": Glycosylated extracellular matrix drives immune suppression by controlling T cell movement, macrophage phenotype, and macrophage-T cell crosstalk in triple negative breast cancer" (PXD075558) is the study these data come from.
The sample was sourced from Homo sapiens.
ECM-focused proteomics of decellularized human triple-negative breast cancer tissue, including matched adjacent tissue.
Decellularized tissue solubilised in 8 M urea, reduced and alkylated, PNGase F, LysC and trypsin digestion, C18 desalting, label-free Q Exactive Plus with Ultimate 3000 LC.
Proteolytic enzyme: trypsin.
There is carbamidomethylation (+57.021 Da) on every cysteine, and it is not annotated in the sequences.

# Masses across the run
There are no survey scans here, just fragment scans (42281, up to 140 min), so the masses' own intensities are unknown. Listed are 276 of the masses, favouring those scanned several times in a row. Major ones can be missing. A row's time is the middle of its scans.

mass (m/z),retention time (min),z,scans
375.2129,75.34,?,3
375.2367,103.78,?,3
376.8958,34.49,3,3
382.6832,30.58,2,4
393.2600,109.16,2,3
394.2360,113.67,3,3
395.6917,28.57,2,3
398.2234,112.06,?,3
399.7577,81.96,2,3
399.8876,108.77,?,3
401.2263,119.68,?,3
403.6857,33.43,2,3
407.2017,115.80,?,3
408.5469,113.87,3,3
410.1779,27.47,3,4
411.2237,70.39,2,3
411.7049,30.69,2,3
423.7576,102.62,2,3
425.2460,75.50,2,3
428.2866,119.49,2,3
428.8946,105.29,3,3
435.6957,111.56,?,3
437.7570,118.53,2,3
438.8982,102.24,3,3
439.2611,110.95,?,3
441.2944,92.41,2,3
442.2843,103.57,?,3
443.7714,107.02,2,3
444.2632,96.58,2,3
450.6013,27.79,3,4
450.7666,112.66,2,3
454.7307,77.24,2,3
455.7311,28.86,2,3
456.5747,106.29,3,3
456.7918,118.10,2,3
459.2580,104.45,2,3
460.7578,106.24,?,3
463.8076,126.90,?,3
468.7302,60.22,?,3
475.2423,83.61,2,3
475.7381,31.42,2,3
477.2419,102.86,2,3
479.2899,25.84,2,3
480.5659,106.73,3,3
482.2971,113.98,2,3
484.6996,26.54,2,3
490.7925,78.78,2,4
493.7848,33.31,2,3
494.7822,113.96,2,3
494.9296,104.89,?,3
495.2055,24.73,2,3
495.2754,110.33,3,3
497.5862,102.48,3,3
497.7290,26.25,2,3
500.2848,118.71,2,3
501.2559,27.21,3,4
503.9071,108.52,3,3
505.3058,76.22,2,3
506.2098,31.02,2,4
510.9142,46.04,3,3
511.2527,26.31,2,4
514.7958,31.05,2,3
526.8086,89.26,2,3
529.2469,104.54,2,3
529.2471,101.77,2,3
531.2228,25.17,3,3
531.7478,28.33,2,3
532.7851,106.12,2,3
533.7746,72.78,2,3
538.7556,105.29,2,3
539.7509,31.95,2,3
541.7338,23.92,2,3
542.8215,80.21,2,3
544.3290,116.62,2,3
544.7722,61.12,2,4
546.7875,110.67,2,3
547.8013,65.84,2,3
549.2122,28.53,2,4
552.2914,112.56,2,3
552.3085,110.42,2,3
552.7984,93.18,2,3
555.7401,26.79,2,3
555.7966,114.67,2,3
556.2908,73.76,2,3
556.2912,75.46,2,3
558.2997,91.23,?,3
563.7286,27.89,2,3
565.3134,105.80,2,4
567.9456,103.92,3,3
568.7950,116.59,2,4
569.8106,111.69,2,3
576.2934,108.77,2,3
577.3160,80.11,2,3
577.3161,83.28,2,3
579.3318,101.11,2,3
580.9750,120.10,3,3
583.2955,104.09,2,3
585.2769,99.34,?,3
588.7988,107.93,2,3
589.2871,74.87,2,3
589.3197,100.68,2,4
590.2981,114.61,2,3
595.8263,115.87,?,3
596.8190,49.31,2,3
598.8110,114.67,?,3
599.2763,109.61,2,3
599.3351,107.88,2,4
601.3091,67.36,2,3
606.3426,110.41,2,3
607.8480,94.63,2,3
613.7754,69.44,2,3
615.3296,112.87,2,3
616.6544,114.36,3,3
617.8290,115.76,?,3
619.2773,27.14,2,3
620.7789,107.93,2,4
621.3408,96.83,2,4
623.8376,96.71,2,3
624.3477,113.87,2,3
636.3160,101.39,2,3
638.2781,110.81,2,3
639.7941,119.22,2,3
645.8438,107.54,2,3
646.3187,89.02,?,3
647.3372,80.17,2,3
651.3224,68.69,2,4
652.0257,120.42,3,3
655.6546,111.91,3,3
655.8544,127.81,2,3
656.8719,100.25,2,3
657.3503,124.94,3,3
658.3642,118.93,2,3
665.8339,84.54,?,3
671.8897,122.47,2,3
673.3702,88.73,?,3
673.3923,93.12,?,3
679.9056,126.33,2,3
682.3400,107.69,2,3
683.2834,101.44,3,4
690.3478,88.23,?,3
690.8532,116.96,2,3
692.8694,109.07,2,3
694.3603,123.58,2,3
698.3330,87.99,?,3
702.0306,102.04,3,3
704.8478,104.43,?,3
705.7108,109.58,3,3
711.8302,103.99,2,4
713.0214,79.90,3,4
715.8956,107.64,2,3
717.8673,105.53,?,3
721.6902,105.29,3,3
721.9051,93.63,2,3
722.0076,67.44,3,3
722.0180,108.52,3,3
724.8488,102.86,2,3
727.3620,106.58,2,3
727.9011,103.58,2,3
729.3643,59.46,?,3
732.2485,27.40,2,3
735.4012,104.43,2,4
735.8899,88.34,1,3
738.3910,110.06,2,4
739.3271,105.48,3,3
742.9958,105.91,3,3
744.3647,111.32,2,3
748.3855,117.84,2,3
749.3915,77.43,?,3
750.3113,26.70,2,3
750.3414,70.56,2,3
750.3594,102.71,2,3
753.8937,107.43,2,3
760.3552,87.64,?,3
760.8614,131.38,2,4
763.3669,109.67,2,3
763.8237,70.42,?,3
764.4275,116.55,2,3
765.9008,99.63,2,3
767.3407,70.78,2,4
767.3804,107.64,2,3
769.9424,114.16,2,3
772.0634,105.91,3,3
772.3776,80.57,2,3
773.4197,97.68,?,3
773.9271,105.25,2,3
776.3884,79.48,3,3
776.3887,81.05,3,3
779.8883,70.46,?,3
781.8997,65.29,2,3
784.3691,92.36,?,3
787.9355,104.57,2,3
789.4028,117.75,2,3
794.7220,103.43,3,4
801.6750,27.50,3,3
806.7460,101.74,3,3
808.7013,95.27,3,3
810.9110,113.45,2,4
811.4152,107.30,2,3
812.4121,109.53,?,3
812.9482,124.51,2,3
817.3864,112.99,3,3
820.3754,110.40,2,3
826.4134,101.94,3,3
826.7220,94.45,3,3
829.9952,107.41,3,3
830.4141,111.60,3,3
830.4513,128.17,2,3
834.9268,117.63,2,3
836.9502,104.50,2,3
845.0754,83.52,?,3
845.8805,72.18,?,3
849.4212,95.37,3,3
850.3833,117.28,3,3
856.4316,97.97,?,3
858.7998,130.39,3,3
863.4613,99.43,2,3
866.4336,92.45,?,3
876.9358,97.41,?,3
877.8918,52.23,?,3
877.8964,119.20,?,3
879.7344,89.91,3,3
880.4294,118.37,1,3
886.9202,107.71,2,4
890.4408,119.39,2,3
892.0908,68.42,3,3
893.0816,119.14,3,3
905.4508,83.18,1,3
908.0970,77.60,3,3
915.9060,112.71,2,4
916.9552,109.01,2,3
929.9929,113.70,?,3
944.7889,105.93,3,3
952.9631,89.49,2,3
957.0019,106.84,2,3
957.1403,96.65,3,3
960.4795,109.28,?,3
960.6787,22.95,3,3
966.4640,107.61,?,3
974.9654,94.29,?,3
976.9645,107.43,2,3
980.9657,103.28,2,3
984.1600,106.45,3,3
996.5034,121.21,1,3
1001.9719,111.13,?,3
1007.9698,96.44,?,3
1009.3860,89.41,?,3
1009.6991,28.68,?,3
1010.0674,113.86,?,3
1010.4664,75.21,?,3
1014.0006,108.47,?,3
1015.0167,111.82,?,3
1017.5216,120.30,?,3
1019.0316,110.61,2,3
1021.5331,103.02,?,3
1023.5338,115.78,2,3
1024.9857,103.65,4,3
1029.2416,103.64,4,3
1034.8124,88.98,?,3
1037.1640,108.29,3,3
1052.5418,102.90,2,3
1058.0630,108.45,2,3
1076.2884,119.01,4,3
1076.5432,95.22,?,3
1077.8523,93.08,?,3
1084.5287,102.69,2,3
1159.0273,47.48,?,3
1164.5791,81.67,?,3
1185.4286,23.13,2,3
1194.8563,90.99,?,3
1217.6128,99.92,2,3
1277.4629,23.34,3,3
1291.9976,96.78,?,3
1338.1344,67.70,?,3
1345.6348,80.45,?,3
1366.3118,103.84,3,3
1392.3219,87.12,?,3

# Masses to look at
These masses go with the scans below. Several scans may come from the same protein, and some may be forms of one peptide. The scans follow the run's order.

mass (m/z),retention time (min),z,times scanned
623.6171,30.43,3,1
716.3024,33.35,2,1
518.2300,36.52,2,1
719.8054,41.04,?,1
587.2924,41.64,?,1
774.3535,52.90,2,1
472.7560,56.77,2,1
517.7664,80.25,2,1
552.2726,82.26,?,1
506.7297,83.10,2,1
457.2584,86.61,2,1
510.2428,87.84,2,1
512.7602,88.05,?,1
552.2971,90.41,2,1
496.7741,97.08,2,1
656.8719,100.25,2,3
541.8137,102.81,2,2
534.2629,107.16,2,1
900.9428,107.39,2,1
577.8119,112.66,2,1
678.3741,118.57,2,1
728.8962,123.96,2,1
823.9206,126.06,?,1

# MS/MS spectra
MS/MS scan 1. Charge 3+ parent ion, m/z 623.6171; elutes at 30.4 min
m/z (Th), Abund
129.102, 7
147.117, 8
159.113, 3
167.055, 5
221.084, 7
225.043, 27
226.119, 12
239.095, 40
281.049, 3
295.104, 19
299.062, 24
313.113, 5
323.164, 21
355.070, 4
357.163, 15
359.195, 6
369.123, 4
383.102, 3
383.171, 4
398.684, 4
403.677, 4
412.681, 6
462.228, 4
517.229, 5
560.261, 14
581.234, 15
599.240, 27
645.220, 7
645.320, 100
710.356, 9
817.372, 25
Peak identities:
y1-18: 129.102
y6^2: 323.164
y3-17: 359.195
b4: 383.171
b6-18: 581.234
b6: 599.240
y6: 645.320
y8: 817.372
Top candidate: TGSHSEPQ(+0.98)ARGDPGDQTK, 0.60
From: Constitutive coactivator of PPAR-gamma-like protein 1 (FAM120A, Q9NZB2), if the peptide is right

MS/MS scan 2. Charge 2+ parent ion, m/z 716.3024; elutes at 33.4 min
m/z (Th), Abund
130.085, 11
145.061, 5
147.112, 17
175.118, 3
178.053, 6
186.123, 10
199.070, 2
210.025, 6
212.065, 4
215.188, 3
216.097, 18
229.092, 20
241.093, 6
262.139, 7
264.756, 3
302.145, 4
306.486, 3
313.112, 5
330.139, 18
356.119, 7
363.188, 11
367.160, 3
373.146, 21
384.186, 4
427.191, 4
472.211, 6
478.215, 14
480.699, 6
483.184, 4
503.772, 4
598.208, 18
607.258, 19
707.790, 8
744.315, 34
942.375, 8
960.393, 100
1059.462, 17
Peak identities:
y1-17: 130.085
b1: 145.061
y1: 147.112
int. NN: 229.092
b2-18: 241.093
y2: 262.139
b3-17: 356.119
y3: 363.188
b3: 373.146
b4: 472.211
y4: 478.215
y8^2: 480.699
int. SEHE: 483.184
y5: 607.258
precursor-17^2: 707.790
y6: 744.315
y8-18: 942.375
y8: 960.393
y9: 1059.462
Top candidate: (+43.01)-TNNVSEHEDTDK, 0.90
From: Coatomer subunit beta (COPB1, P53618)

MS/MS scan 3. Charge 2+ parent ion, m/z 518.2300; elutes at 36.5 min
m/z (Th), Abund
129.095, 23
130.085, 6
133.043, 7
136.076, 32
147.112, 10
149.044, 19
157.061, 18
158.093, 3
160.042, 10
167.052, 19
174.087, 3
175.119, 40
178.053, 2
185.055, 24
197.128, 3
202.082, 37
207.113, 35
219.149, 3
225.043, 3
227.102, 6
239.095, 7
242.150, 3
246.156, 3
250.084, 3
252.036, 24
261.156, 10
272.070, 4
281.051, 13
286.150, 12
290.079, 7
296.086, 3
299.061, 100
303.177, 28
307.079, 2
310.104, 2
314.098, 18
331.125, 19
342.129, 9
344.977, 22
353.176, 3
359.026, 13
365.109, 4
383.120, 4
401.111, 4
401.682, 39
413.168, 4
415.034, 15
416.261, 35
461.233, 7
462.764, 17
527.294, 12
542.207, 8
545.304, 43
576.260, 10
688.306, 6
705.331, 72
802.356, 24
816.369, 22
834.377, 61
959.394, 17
Peak identities:
imm C(cam): 133.043
y1-17: 158.093
a2: 174.087
y1: 175.119
b2-17: 185.055
b2: 202.082
int. LQ: 242.150
int. EC-18: 272.070
y2-17: 286.150
int. EC: 290.079
y2: 303.177
b3-17: 314.098
b3: 331.125
y3: 416.261
y4-18: 527.294
y4: 545.304
y5-17: 688.306
y5: 705.331
y6-18: 816.369
y6: 834.377
Top candidate: SNECELQR, 0.99
From: Agrin (AGRN, O00468)

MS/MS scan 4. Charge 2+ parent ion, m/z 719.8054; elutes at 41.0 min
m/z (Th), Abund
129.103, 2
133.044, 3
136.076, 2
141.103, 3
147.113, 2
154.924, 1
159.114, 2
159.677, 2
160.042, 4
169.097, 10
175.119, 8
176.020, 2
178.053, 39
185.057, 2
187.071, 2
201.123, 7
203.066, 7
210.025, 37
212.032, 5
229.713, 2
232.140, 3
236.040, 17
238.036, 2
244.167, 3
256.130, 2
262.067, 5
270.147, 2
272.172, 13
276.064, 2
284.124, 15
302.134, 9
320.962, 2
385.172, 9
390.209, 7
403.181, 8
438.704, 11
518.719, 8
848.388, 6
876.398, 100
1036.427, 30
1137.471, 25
Peak identities:
imm C(cam): 133.044
y1: 175.119
b2-18: 185.057
int. VT: 201.123
b2: 203.066
y2: 232.140
b3-18: 284.124
b3: 302.134
b4-18: 385.172
y4: 390.209
b4: 403.181
y8^2: 438.704
y9^2: 518.719
y8: 876.398
y9: 1036.427
y10: 1137.471
Top candidate: DSVTCPTCQGTGR, 0.99
From: Transmembrane protein 106B (TMEM106B, Q9NUM4)

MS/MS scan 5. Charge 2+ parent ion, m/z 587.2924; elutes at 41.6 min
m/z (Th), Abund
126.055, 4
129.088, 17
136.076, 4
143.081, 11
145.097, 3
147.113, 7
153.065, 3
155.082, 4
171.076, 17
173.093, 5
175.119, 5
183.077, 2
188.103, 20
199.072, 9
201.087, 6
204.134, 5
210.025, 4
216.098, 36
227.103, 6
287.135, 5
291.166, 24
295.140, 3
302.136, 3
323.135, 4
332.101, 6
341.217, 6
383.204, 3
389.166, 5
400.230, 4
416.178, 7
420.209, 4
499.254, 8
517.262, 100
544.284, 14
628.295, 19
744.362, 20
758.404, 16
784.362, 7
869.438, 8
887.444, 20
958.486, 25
Peak identities:
int. TA-28: 145.097
y1: 147.113
int. TA-18: 155.082
int. TA: 173.093
int. AE-18: 183.077
a2: 188.103
b2-17: 199.072
int. AE: 201.087
y2: 204.134
b2: 216.098
int. PE: 227.103
b3: 287.135
y3: 291.166
int. TAE: 302.136
b4: 416.178
y4: 420.209
y5-18: 499.254
y5: 517.262
y6-17: 628.295
y7: 758.404
y8-18: 869.438
y8: 887.444
y9: 958.486
Top candidate: NTAELQPESGK, 0.99
From: Protein phosphatase 1G (PPM1G, O15355)

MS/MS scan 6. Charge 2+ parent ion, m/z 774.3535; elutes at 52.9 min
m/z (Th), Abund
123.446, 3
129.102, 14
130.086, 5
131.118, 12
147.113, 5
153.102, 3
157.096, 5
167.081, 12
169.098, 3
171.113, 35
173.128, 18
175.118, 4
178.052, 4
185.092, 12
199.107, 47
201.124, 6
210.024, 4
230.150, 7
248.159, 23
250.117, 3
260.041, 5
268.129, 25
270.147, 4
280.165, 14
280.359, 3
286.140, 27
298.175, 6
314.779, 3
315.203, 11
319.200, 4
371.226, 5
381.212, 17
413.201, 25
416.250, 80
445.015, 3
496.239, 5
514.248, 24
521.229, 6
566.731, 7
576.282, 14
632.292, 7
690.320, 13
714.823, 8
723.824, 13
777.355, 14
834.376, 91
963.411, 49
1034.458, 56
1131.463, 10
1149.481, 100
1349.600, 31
Peak identities:
y1-18: 129.102
y1-17: 130.086
y1: 147.113
int. PS-28: 157.096
int. PS-18: 167.081
int. PA: 169.098
a2: 171.113
int. SL-28: 173.128
int. PS: 185.092
b2: 199.107
int. SL: 201.124
y2-18: 230.150
y2: 248.159
b3-18: 268.129
int. PAT: 270.147
int. PSL-18: 280.165
b3: 286.140
int. PSL: 298.175
y3: 319.200
b4-18: 381.212
int. PSLD: 413.201
y4: 416.250
b5-18: 496.239
b5: 514.248
y11-17^2: 566.731
y5: 576.282
y6: 690.320
y14-18^2: 714.823
y14^2: 723.824
y7: 777.355
y8: 834.376
y9: 963.411
y10: 1034.458
y11-18: 1131.463
y11: 1149.481
y13: 1349.600
Top candidate: TPSLDAEGSNCPATK, 0.99
From: Agrin (AGRN, O00468)

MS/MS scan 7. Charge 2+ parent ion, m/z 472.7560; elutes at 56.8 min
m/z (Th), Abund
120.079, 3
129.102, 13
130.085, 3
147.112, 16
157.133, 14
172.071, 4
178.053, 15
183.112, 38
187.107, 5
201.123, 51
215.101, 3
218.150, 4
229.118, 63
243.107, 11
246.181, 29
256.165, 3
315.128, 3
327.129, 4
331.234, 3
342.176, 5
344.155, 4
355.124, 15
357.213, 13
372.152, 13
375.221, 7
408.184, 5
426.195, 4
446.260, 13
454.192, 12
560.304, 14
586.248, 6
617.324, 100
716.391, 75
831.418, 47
Peak identities:
y1-18: 129.102
y1-17: 130.085
y1: 147.112
int. GN: 172.071
int. DV-28: 187.107
a2: 201.123
int. DV: 215.101
b2: 229.118
int. GNA: 243.107
y2: 246.181
int. NAE: 315.128
int. VGNA: 342.176
y3-18: 357.213
int. GNAE: 372.152
y3: 375.221
y4: 446.260
y5: 560.304
y6: 617.324
y7: 716.391
y8: 831.418
Top candidate: LDVGNAEVK, 0.99
From: B-cell receptor-associated protein 31 (BCAP31, P51572)

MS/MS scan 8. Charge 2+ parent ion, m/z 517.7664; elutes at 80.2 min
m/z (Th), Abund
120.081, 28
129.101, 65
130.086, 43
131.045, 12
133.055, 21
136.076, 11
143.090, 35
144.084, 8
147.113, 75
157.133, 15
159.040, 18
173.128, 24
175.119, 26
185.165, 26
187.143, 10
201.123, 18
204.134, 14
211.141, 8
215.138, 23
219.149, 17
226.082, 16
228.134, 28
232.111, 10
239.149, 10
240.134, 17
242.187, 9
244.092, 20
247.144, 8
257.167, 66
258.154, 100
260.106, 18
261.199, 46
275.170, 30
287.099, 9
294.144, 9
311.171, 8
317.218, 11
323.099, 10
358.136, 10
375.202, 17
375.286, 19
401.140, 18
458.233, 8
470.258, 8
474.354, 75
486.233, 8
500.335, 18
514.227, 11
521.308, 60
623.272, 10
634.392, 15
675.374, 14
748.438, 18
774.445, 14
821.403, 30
Peak identities:
imm F: 120.081
y1-18: 129.101
y1-17: 130.086
a1: 131.045
y1: 147.113
b1: 159.040
y2: 275.170
b2: 287.099
int. NIF: 375.202
b3: 401.140
a4: 486.233
b4: 514.227
y4: 521.308
y5: 634.392
y6: 748.438
Top candidate: (+43.01)-DQNIFVQK, 0.90
From: Biliverdin reductase A (BLVRA, P53004)

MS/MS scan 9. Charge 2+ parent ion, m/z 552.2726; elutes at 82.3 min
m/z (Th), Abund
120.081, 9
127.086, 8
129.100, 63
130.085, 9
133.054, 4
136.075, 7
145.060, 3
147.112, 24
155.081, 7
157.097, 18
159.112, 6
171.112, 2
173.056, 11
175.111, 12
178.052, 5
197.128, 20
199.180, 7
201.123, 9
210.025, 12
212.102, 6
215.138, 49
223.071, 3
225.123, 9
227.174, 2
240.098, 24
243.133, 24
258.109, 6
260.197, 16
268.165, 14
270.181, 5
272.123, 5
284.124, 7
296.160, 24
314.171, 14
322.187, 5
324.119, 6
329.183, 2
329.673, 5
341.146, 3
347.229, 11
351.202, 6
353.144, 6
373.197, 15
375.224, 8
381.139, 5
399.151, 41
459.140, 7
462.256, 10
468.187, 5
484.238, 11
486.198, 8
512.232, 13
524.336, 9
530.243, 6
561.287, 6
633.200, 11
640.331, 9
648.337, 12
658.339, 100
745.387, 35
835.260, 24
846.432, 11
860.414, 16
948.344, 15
Peak identities:
y1-17: 130.085
y1: 147.112
b2-18: 240.098
b2: 258.109
y2: 260.197
b3-18: 341.146
y3: 347.229
y6^2: 373.197
y4: 462.256
int. PWDS: 486.198
y5: 648.337
y6: 745.387
y7: 846.432
Top candidate: EQTPWDSIK, 0.99
From: Endoplasmic reticulum metallopeptidase 1 (ERMP1, Q7Z2K6)

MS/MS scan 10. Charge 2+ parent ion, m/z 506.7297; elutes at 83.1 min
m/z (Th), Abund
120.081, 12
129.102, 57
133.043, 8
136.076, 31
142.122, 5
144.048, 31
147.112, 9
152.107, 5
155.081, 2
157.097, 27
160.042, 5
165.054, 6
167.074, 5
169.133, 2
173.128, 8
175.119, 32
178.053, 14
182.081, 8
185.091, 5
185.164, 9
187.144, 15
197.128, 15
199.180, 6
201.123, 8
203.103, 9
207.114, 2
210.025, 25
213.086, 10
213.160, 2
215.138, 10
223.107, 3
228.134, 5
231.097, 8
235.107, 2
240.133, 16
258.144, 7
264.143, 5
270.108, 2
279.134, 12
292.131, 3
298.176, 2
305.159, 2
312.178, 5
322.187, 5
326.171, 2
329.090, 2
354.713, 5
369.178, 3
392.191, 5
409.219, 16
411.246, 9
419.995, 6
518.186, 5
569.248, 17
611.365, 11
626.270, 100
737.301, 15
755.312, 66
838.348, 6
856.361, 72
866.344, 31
Peak identities:
imm F: 120.081
a1: 129.102
imm C(cam): 133.043
b1: 157.097
y1: 175.119
int. TE-28: 203.103
int. SF-28: 207.114
int. TE-18: 213.086
int. TE: 231.097
int. SF: 235.107
b2-18: 240.133
b2: 258.144
y2-17: 305.159
y2: 322.187
b3-18: 369.178
y3-17: 392.191
y3: 409.219
y4: 569.248
y5: 626.270
y6-18: 737.301
y6: 755.312
y7: 856.361
Top candidate: (+43.01)-LTEGCSFR, 0.90
From: Small ribosomal subunit protein eS27 (RPS27, P42677) (or a close relative)

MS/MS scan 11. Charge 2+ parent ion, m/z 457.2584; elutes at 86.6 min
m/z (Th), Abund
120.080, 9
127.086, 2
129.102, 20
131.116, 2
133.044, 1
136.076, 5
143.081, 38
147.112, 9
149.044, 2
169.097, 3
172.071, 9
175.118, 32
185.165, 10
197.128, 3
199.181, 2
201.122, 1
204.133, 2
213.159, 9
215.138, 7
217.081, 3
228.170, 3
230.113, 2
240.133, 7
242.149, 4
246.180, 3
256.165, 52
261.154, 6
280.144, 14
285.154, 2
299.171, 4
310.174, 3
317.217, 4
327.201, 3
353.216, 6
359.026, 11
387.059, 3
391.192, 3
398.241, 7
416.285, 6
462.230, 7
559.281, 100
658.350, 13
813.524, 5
Peak identities:
b2: 143.081
y1: 175.118
a3: 228.170
b3: 256.165
b4: 353.216
y3: 391.192
y4: 462.230
y6: 658.350
Top candidate: AALPVASER, 0.99
From: Uncharacterized protein C9orf50 (C9orf50, Q5SZB4)

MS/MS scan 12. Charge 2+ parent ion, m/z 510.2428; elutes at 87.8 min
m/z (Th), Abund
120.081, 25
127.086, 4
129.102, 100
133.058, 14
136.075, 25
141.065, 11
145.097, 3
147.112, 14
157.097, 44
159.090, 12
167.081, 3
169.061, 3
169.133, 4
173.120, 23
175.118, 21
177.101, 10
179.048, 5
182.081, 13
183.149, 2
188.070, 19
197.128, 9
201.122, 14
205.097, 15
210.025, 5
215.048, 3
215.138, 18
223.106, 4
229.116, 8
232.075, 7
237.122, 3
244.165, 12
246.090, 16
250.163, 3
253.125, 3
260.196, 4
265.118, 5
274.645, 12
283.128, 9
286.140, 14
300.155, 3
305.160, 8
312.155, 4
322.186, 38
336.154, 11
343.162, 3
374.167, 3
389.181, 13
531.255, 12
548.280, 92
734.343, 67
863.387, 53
Peak identities:
imm F: 120.081
a1: 129.102
b1: 157.097
y1: 175.118
y4^2: 274.645
b2: 286.140
y2-17: 305.160
y2: 322.186
b3: 343.162
int. PEF: 374.167
y4-17: 531.255
y4: 548.280
y6: 734.343
y7: 863.387
Top candidate: (+43.01)-IEGEPEFR, 0.90
From: Periostin (POSTN, Q15063)

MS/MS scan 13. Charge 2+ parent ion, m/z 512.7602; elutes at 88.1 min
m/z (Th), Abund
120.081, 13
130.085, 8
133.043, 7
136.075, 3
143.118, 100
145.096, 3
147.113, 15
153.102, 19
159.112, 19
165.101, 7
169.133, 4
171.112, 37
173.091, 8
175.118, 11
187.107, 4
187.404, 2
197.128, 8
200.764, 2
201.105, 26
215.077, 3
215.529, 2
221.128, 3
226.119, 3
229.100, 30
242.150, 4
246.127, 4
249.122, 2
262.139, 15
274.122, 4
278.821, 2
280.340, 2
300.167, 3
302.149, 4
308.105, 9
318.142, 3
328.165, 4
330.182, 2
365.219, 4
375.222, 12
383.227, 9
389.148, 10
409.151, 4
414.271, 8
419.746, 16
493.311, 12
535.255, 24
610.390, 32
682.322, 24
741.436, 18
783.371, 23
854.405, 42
Peak identities:
imm F: 120.081
y1-17: 130.085
imm C(cam): 133.043
a2: 143.118
int. AT-28: 145.096
y1: 147.113
b2-18: 153.102
b2: 171.112
int. AT: 173.091
int. TF-28: 221.128
b3: 242.150
int. CL-28: 246.127
int. TF: 249.122
y2: 262.139
int. CL: 274.122
int. FC: 308.105
y3: 375.222
int. CLD: 389.148
int. TFC: 409.151
y4: 535.255
y5: 682.322
y6: 783.371
y7: 854.405
Top candidate: GLATFCLDK, 0.99
From: Membrane-associated progesterone receptor component 1 (PGRMC1, O00264) (or a close relative)

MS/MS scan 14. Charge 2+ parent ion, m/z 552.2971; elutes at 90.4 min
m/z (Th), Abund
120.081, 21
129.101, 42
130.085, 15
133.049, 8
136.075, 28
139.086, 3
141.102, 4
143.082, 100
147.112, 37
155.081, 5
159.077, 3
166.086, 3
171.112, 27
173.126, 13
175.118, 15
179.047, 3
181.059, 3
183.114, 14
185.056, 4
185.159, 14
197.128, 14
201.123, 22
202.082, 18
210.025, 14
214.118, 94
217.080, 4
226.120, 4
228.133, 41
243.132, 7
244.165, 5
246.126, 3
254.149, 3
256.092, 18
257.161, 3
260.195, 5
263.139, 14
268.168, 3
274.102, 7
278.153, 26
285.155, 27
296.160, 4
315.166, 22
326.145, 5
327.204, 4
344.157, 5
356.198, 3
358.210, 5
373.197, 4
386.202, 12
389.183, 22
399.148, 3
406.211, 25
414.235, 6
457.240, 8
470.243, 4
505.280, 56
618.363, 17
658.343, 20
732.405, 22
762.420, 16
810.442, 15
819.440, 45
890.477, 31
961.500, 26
Peak identities:
y1-18: 129.101
y1-17: 130.085
b1: 143.082
y1: 147.112
int. AS: 159.077
int. SN: 202.082
b2: 214.118
int. NI: 228.133
a3: 257.161
y2: 278.153
b3: 285.155
int. SNI: 315.166
int. NIV: 327.204
int. AASN: 344.157
int. ASNI: 386.202
y3-17: 389.183
y3: 406.211
int. SNIV: 414.235
y4: 505.280
y5: 618.363
y6: 732.405
y7: 819.440
y8: 890.477
Top candidate: (+43.01)-VAASNIVQMK, 0.90
From: Proteasome subunit beta type-2 (PSMB2, P49721)

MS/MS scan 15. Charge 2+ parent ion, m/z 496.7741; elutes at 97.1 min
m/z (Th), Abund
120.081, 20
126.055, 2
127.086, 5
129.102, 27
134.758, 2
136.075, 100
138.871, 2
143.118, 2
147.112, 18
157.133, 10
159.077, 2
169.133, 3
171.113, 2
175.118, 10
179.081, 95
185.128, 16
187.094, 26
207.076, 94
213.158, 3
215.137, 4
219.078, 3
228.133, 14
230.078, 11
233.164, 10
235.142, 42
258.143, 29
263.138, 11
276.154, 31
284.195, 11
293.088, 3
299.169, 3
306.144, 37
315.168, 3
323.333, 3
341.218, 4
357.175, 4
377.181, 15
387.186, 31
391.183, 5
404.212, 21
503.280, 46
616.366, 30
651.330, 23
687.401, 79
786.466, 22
Peak identities:
y1-18: 129.102
imm Y: 136.075
int. VA-28: 143.118
y1: 147.112
int. AL-28: 157.133
int. VA: 171.113
a1: 179.081
int. AL: 185.128
b1: 207.076
int. LV: 213.158
int. VQ: 228.133
y2-18: 258.143
y2: 276.154
int. VAL: 284.195
b2: 306.144
int. LVQ: 341.218
int. VQE: 357.175
b3: 377.181
y3-17: 387.186
y3: 404.212
y4: 503.280
y5: 616.366
y6: 687.401
y7: 786.466
Top candidate: (+43.01)-YVALVQEK, 0.85
From: Coatomer subunit beta (COPB1, P53618) (or a close relative)

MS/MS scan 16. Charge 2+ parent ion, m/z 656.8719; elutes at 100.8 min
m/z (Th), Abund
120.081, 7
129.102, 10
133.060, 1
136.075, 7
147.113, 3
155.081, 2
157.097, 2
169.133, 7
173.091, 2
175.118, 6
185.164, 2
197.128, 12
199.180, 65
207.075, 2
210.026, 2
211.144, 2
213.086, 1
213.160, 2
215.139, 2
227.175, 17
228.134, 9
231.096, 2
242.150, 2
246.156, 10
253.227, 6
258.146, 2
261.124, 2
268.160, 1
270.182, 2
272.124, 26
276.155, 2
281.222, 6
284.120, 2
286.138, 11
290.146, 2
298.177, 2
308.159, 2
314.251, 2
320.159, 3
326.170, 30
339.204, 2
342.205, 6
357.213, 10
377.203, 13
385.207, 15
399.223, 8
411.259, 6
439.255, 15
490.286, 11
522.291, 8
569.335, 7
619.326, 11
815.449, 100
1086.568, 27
Peak identities:
y1-18: 129.102
y1: 147.113
int. GV: 157.097
int. VP-28: 169.133
int. VP: 197.128
a2: 199.180
int. TE-18: 213.086
int. IT: 215.139
b2: 227.175
int. TE: 231.096
y2-18: 258.146
int. DGV: 272.124
y2: 276.155
int. IDG: 286.138
int. PVE-18: 308.159
int. PVE: 326.170
b3: 342.205
y3: 377.203
int. IDGV: 385.207
b4: 399.223
int. PVEI: 439.255
y4: 490.286
y5: 619.326
y7: 815.449
y10: 1086.568
Top candidate: IIDGVPVEITEK, 0.99
From: Periostin (POSTN, Q15063)

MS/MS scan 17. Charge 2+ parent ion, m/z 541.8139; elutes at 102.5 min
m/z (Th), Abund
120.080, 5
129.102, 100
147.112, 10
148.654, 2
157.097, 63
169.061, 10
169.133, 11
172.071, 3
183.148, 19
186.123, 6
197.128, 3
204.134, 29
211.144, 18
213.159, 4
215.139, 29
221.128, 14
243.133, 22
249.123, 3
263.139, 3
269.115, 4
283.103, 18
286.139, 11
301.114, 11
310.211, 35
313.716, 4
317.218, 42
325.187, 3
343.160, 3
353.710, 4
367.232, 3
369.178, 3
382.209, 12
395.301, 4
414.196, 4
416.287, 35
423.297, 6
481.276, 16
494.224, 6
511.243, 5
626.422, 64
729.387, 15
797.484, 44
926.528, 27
Peak identities:
a1: 129.102
y1: 147.112
b1: 157.097
int. GN: 172.071
int. PI-28: 183.148
y2-18: 186.123
y2: 204.134
int. PI: 211.144
int. IV: 213.159
int. EGN-18: 283.103
b2: 286.139
int. EGN: 301.114
int. PIV: 310.211
y6^2: 313.716
y3: 317.218
int. NPI: 325.187
b3: 343.160
int. GNPI: 382.209
y4: 416.287
int. PIVL: 423.297
y6: 626.422
y8: 797.484
y9: 926.528
Top candidate: (+43.01)-LEGNPIVLGK, 0.90
From: Mimecan (OGN, P20774)

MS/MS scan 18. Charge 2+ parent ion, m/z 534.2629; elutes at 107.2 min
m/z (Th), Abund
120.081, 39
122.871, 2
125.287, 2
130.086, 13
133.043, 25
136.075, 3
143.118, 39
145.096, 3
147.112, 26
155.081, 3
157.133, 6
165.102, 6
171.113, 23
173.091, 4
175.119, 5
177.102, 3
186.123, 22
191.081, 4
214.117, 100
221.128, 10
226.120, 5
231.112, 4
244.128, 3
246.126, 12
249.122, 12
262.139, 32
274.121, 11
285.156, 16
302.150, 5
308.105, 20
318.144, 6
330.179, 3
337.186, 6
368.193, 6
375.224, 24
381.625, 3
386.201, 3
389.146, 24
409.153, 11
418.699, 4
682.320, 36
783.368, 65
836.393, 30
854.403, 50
Against scan 13, the neutral mass is about 43.01 Da heavier. Recurring here: that scan's y1, y2, y3, y5, y6 and y7. Shifted by that mass: that scan's b2 to 214.117, b3 to 285.156.
Peak identities:
imm F: 120.081
y1-17: 130.086
imm C(cam): 133.043
int. AT-28: 145.096
y1: 147.112
int. AT-18: 155.081
int. AT: 173.091
a2: 186.123
b2: 214.117
int. TF-28: 221.128
int. TF-18: 231.112
y2-18: 244.128
int. CL-28: 246.126
int. TF: 249.122
y2: 262.139
int. CL: 274.121
b3: 285.156
int. FC: 308.105
b4-18: 368.193
y3: 375.224
b4: 386.201
int. CLD: 389.146
int. TFC: 409.153
y7-18^2: 418.699
y5: 682.320
y6: 783.368
y7-18: 836.393
y7: 854.403
Top candidate: (+43.01)-GLATFCLDK, 0.85
From: Membrane-associated progesterone receptor component 1 (PGRMC1, O00264) (or a close relative)

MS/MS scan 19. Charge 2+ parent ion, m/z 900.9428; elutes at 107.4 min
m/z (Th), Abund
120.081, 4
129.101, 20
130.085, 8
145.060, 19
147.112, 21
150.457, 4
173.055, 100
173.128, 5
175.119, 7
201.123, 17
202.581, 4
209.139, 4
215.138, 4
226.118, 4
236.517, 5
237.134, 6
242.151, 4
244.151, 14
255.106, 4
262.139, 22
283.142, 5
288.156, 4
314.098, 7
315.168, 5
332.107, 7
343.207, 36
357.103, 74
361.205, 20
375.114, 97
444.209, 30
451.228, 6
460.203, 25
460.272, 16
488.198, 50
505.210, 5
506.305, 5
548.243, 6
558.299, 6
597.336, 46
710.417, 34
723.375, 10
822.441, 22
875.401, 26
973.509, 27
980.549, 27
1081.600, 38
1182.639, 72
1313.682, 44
Peak identities:
y1-18: 129.101
y1-17: 130.085
a1: 145.060
y1: 147.112
b1: 173.055
int. HV-28: 209.139
int. HV: 237.134
y2: 262.139
b3-18: 357.103
y3: 361.205
b3: 375.114
int. HVVD: 451.228
a4: 460.203
y4: 460.272
b4: 488.198
y5: 597.336
y6: 710.417
y9: 980.549
y10: 1081.600
y11: 1182.639
y12: 1313.682
Top candidate: (+43.01)-ESDIMTTNGVIHVVDK, 0.90
From: Periostin (POSTN, Q15063)

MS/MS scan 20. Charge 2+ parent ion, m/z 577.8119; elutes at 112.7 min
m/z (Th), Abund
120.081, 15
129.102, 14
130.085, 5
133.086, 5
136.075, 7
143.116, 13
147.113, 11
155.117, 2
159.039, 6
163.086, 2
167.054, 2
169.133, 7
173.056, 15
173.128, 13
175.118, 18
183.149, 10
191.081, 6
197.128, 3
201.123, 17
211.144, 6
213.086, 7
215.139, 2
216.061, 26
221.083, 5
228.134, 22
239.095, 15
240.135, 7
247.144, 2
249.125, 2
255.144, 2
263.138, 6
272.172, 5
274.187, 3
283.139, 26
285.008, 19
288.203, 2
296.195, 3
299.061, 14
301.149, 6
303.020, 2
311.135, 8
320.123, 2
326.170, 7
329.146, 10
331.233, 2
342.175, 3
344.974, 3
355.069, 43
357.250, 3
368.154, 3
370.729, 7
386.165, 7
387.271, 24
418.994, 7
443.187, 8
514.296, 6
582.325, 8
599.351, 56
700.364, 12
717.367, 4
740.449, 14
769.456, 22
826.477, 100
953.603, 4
Peak identities:
b1: 159.039
y1: 175.118
int. LP-28: 183.149
int. LP: 211.144
int. PD: 213.086
b2: 216.061
int. GLG: 228.134
y2: 274.187
a3: 301.149
b3-18: 311.135
int. LPD: 326.170
b3: 329.146
b4-18: 368.154
b4: 386.165
y3: 387.271
b5: 443.187
y5-17: 582.325
y5: 599.351
y7: 769.456
y8: 826.477
Top candidate: (+43.01)-DGLGGLPDIVR, 0.85
From: Ubiquitin carboxyl-terminal hydrolase 5 (USP5, P45974)

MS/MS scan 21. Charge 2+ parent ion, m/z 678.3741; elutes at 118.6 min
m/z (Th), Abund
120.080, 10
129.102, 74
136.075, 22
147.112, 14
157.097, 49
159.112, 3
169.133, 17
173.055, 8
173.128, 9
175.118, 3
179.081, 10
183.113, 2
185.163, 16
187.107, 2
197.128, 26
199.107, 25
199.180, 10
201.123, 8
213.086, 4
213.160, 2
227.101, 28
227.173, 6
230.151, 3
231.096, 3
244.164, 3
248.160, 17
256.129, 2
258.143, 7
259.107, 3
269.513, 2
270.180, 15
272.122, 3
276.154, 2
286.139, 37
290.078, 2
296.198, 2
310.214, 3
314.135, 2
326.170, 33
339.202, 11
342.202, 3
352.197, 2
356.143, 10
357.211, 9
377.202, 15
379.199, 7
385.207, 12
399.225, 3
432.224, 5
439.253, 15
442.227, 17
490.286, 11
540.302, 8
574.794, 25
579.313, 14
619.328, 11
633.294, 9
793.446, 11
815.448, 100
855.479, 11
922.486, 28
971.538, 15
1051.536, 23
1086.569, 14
Relative to scan 16, the neutral mass is about 43.00 Da heavier. Recurring here: scan 16's y1, y2, y3, y4, y5, y7 and y10. Moved by the same mass: that scan's b2 to 270.180, b3 to 385.207, b4 to 442.227.
Peak identities:
a1: 129.102
y1: 147.112
b1: 157.097
int. VP-28: 169.133
int. DG: 173.055
int. VP: 197.128
int. TE-18: 213.086
int. TE: 231.096
y2-18: 258.143
b2: 270.180
int. DGV: 272.122
y2: 276.154
int. IDG: 286.139
int. VPV: 296.198
int. PVE: 326.170
int. VEI: 342.202
a3: 357.211
y3: 377.202
b3: 385.207
y7-18^2: 399.225
int. PVEI: 439.253
b4: 442.227
y4: 490.286
int. PVEIT: 540.302
y5: 619.328
y7: 815.448
y9: 971.538
y10: 1086.569
Top candidate: (+43.01)-IIDGVPVEITEK, 0.90
From: Periostin (POSTN, Q15063)

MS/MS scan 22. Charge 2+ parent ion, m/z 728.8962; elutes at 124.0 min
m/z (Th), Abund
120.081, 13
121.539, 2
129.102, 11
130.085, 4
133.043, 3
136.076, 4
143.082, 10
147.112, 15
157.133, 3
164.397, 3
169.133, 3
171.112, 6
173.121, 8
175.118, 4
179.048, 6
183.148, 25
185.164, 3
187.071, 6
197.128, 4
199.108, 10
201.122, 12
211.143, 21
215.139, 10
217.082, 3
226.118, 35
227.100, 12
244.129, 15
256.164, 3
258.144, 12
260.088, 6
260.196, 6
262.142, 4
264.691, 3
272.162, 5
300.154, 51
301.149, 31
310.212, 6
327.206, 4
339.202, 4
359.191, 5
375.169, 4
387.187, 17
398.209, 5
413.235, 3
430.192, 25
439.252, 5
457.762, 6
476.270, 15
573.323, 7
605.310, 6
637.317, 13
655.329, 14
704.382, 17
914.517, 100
Peak identities:
y1-18: 129.102
y1-17: 130.085
y1: 147.112
int. LG: 171.112
int. IP-28: 183.148
int. GE: 187.071
int. IP: 211.143
int. ES: 217.082
b2-18: 226.118
b2: 244.129
y2: 260.196
int. LGE: 300.154
b3: 301.149
int. PIV: 310.212
int. LGEI: 413.235
b4: 430.192
int. PIVE: 439.252
y8^2: 457.762
y4: 476.270
y5: 605.310
int. PIVESE: 655.329
y6: 704.382
y8: 914.517
Top candidate: (+43.01)-SLGEIPIVESEIK, 0.90
From: Coatomer subunit beta (COPB1, P53618)

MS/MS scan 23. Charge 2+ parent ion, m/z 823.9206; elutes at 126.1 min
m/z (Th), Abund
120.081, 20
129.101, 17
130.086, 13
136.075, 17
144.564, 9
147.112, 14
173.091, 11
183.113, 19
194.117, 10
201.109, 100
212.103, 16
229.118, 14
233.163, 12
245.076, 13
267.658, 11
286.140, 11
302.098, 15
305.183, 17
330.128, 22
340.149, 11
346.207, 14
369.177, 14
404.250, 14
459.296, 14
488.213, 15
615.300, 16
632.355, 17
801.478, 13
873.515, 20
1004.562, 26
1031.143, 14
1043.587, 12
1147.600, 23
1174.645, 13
Peak identities:
y1-18: 129.101
y1-17: 130.086
y1: 147.112
b2: 229.118
int. DGL: 286.140
int. EDG: 302.098
y3: 305.183
b3-18: 340.149
y4: 404.250
y6: 632.355
y8: 873.515
y9: 1004.562
y11: 1174.645
Top candidate: EVEDGLMLQDLVSAK, 0.99
From: Germinal-center associated nuclear protein (MCM3AP, O60318)

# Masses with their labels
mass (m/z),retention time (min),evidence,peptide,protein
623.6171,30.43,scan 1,TGSHSEPQ(+0.98)ARGDPGDQTK (uncertain),"FAM120A, if the peptide is right"
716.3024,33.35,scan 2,(+43.01)-TNNVSEHEDTDK,COPB1
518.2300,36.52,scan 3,SNECELQR,AGRN
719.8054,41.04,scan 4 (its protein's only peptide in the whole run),DSVTCPTCQGTGR,TMEM106B (rests on one peptide)
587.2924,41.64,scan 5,NTAELQPESGK,PPM1G
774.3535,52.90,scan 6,TPSLDAEGSNCPATK,AGRN
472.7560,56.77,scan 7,LDVGNAEVK,BCAP31
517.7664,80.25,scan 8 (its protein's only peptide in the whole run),(+43.01)-DQNIFVQK,BLVRA (rests on one peptide)
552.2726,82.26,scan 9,EQTPWDSIK,ERMP1
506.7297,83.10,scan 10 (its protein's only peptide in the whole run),(+43.01)-LTEGCSFR,RPS27 (or a close relative) (rests on one peptide)
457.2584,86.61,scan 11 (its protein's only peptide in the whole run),AALPVASER,C9orf50 (rests on one peptide)
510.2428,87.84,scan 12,(+43.01)-IEGEPEFR,POSTN
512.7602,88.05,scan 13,GLATFCLDK,PGRMC1 (or a close relative)
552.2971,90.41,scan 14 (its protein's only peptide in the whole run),(+43.01)-VAASNIVQMK,PSMB2 (rests on one peptide)
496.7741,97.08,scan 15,(+43.01)-YVALVQEK,COPB1 (or a close relative)
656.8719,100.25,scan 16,IIDGVPVEITEK,POSTN
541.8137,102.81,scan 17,(+43.01)-LEGNPIVLGK,OGN
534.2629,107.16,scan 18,(+43.01)-GLATFCLDK,PGRMC1 (or a close relative)
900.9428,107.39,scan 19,(+43.01)-ESDIMTTNGVIHVVDK,POSTN
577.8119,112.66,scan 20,(+43.01)-DGLGGLPDIVR,USP5
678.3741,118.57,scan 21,(+43.01)-IIDGVPVEITEK,POSTN
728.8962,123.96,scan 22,(+43.01)-SLGEIPIVESEIK,COPB1
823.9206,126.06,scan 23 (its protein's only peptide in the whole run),EVEDGLMLQDLVSAK,MCM3AP (rests on one peptide)

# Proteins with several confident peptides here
- Scans 2, 15 and 22: 3 peptides of Coatomer subunit beta (COPB1, P53618). These scans cover residues 367-378, 482-494 and 568-575 of its 953 residues. 1 of the peptides could also come from a close relative.
- Scans 3 and 6: 2 peptides of Agrin (AGRN, O00468). These scans cover residues 218-225 and 1118-1132 of its 2068 residues.
- Scans 12, 16, 19 and 21: 3 peptides of Periostin (POSTN, Q15063). These scans cover residues 611-626, 705-712 and 736-747 of its 836 residues.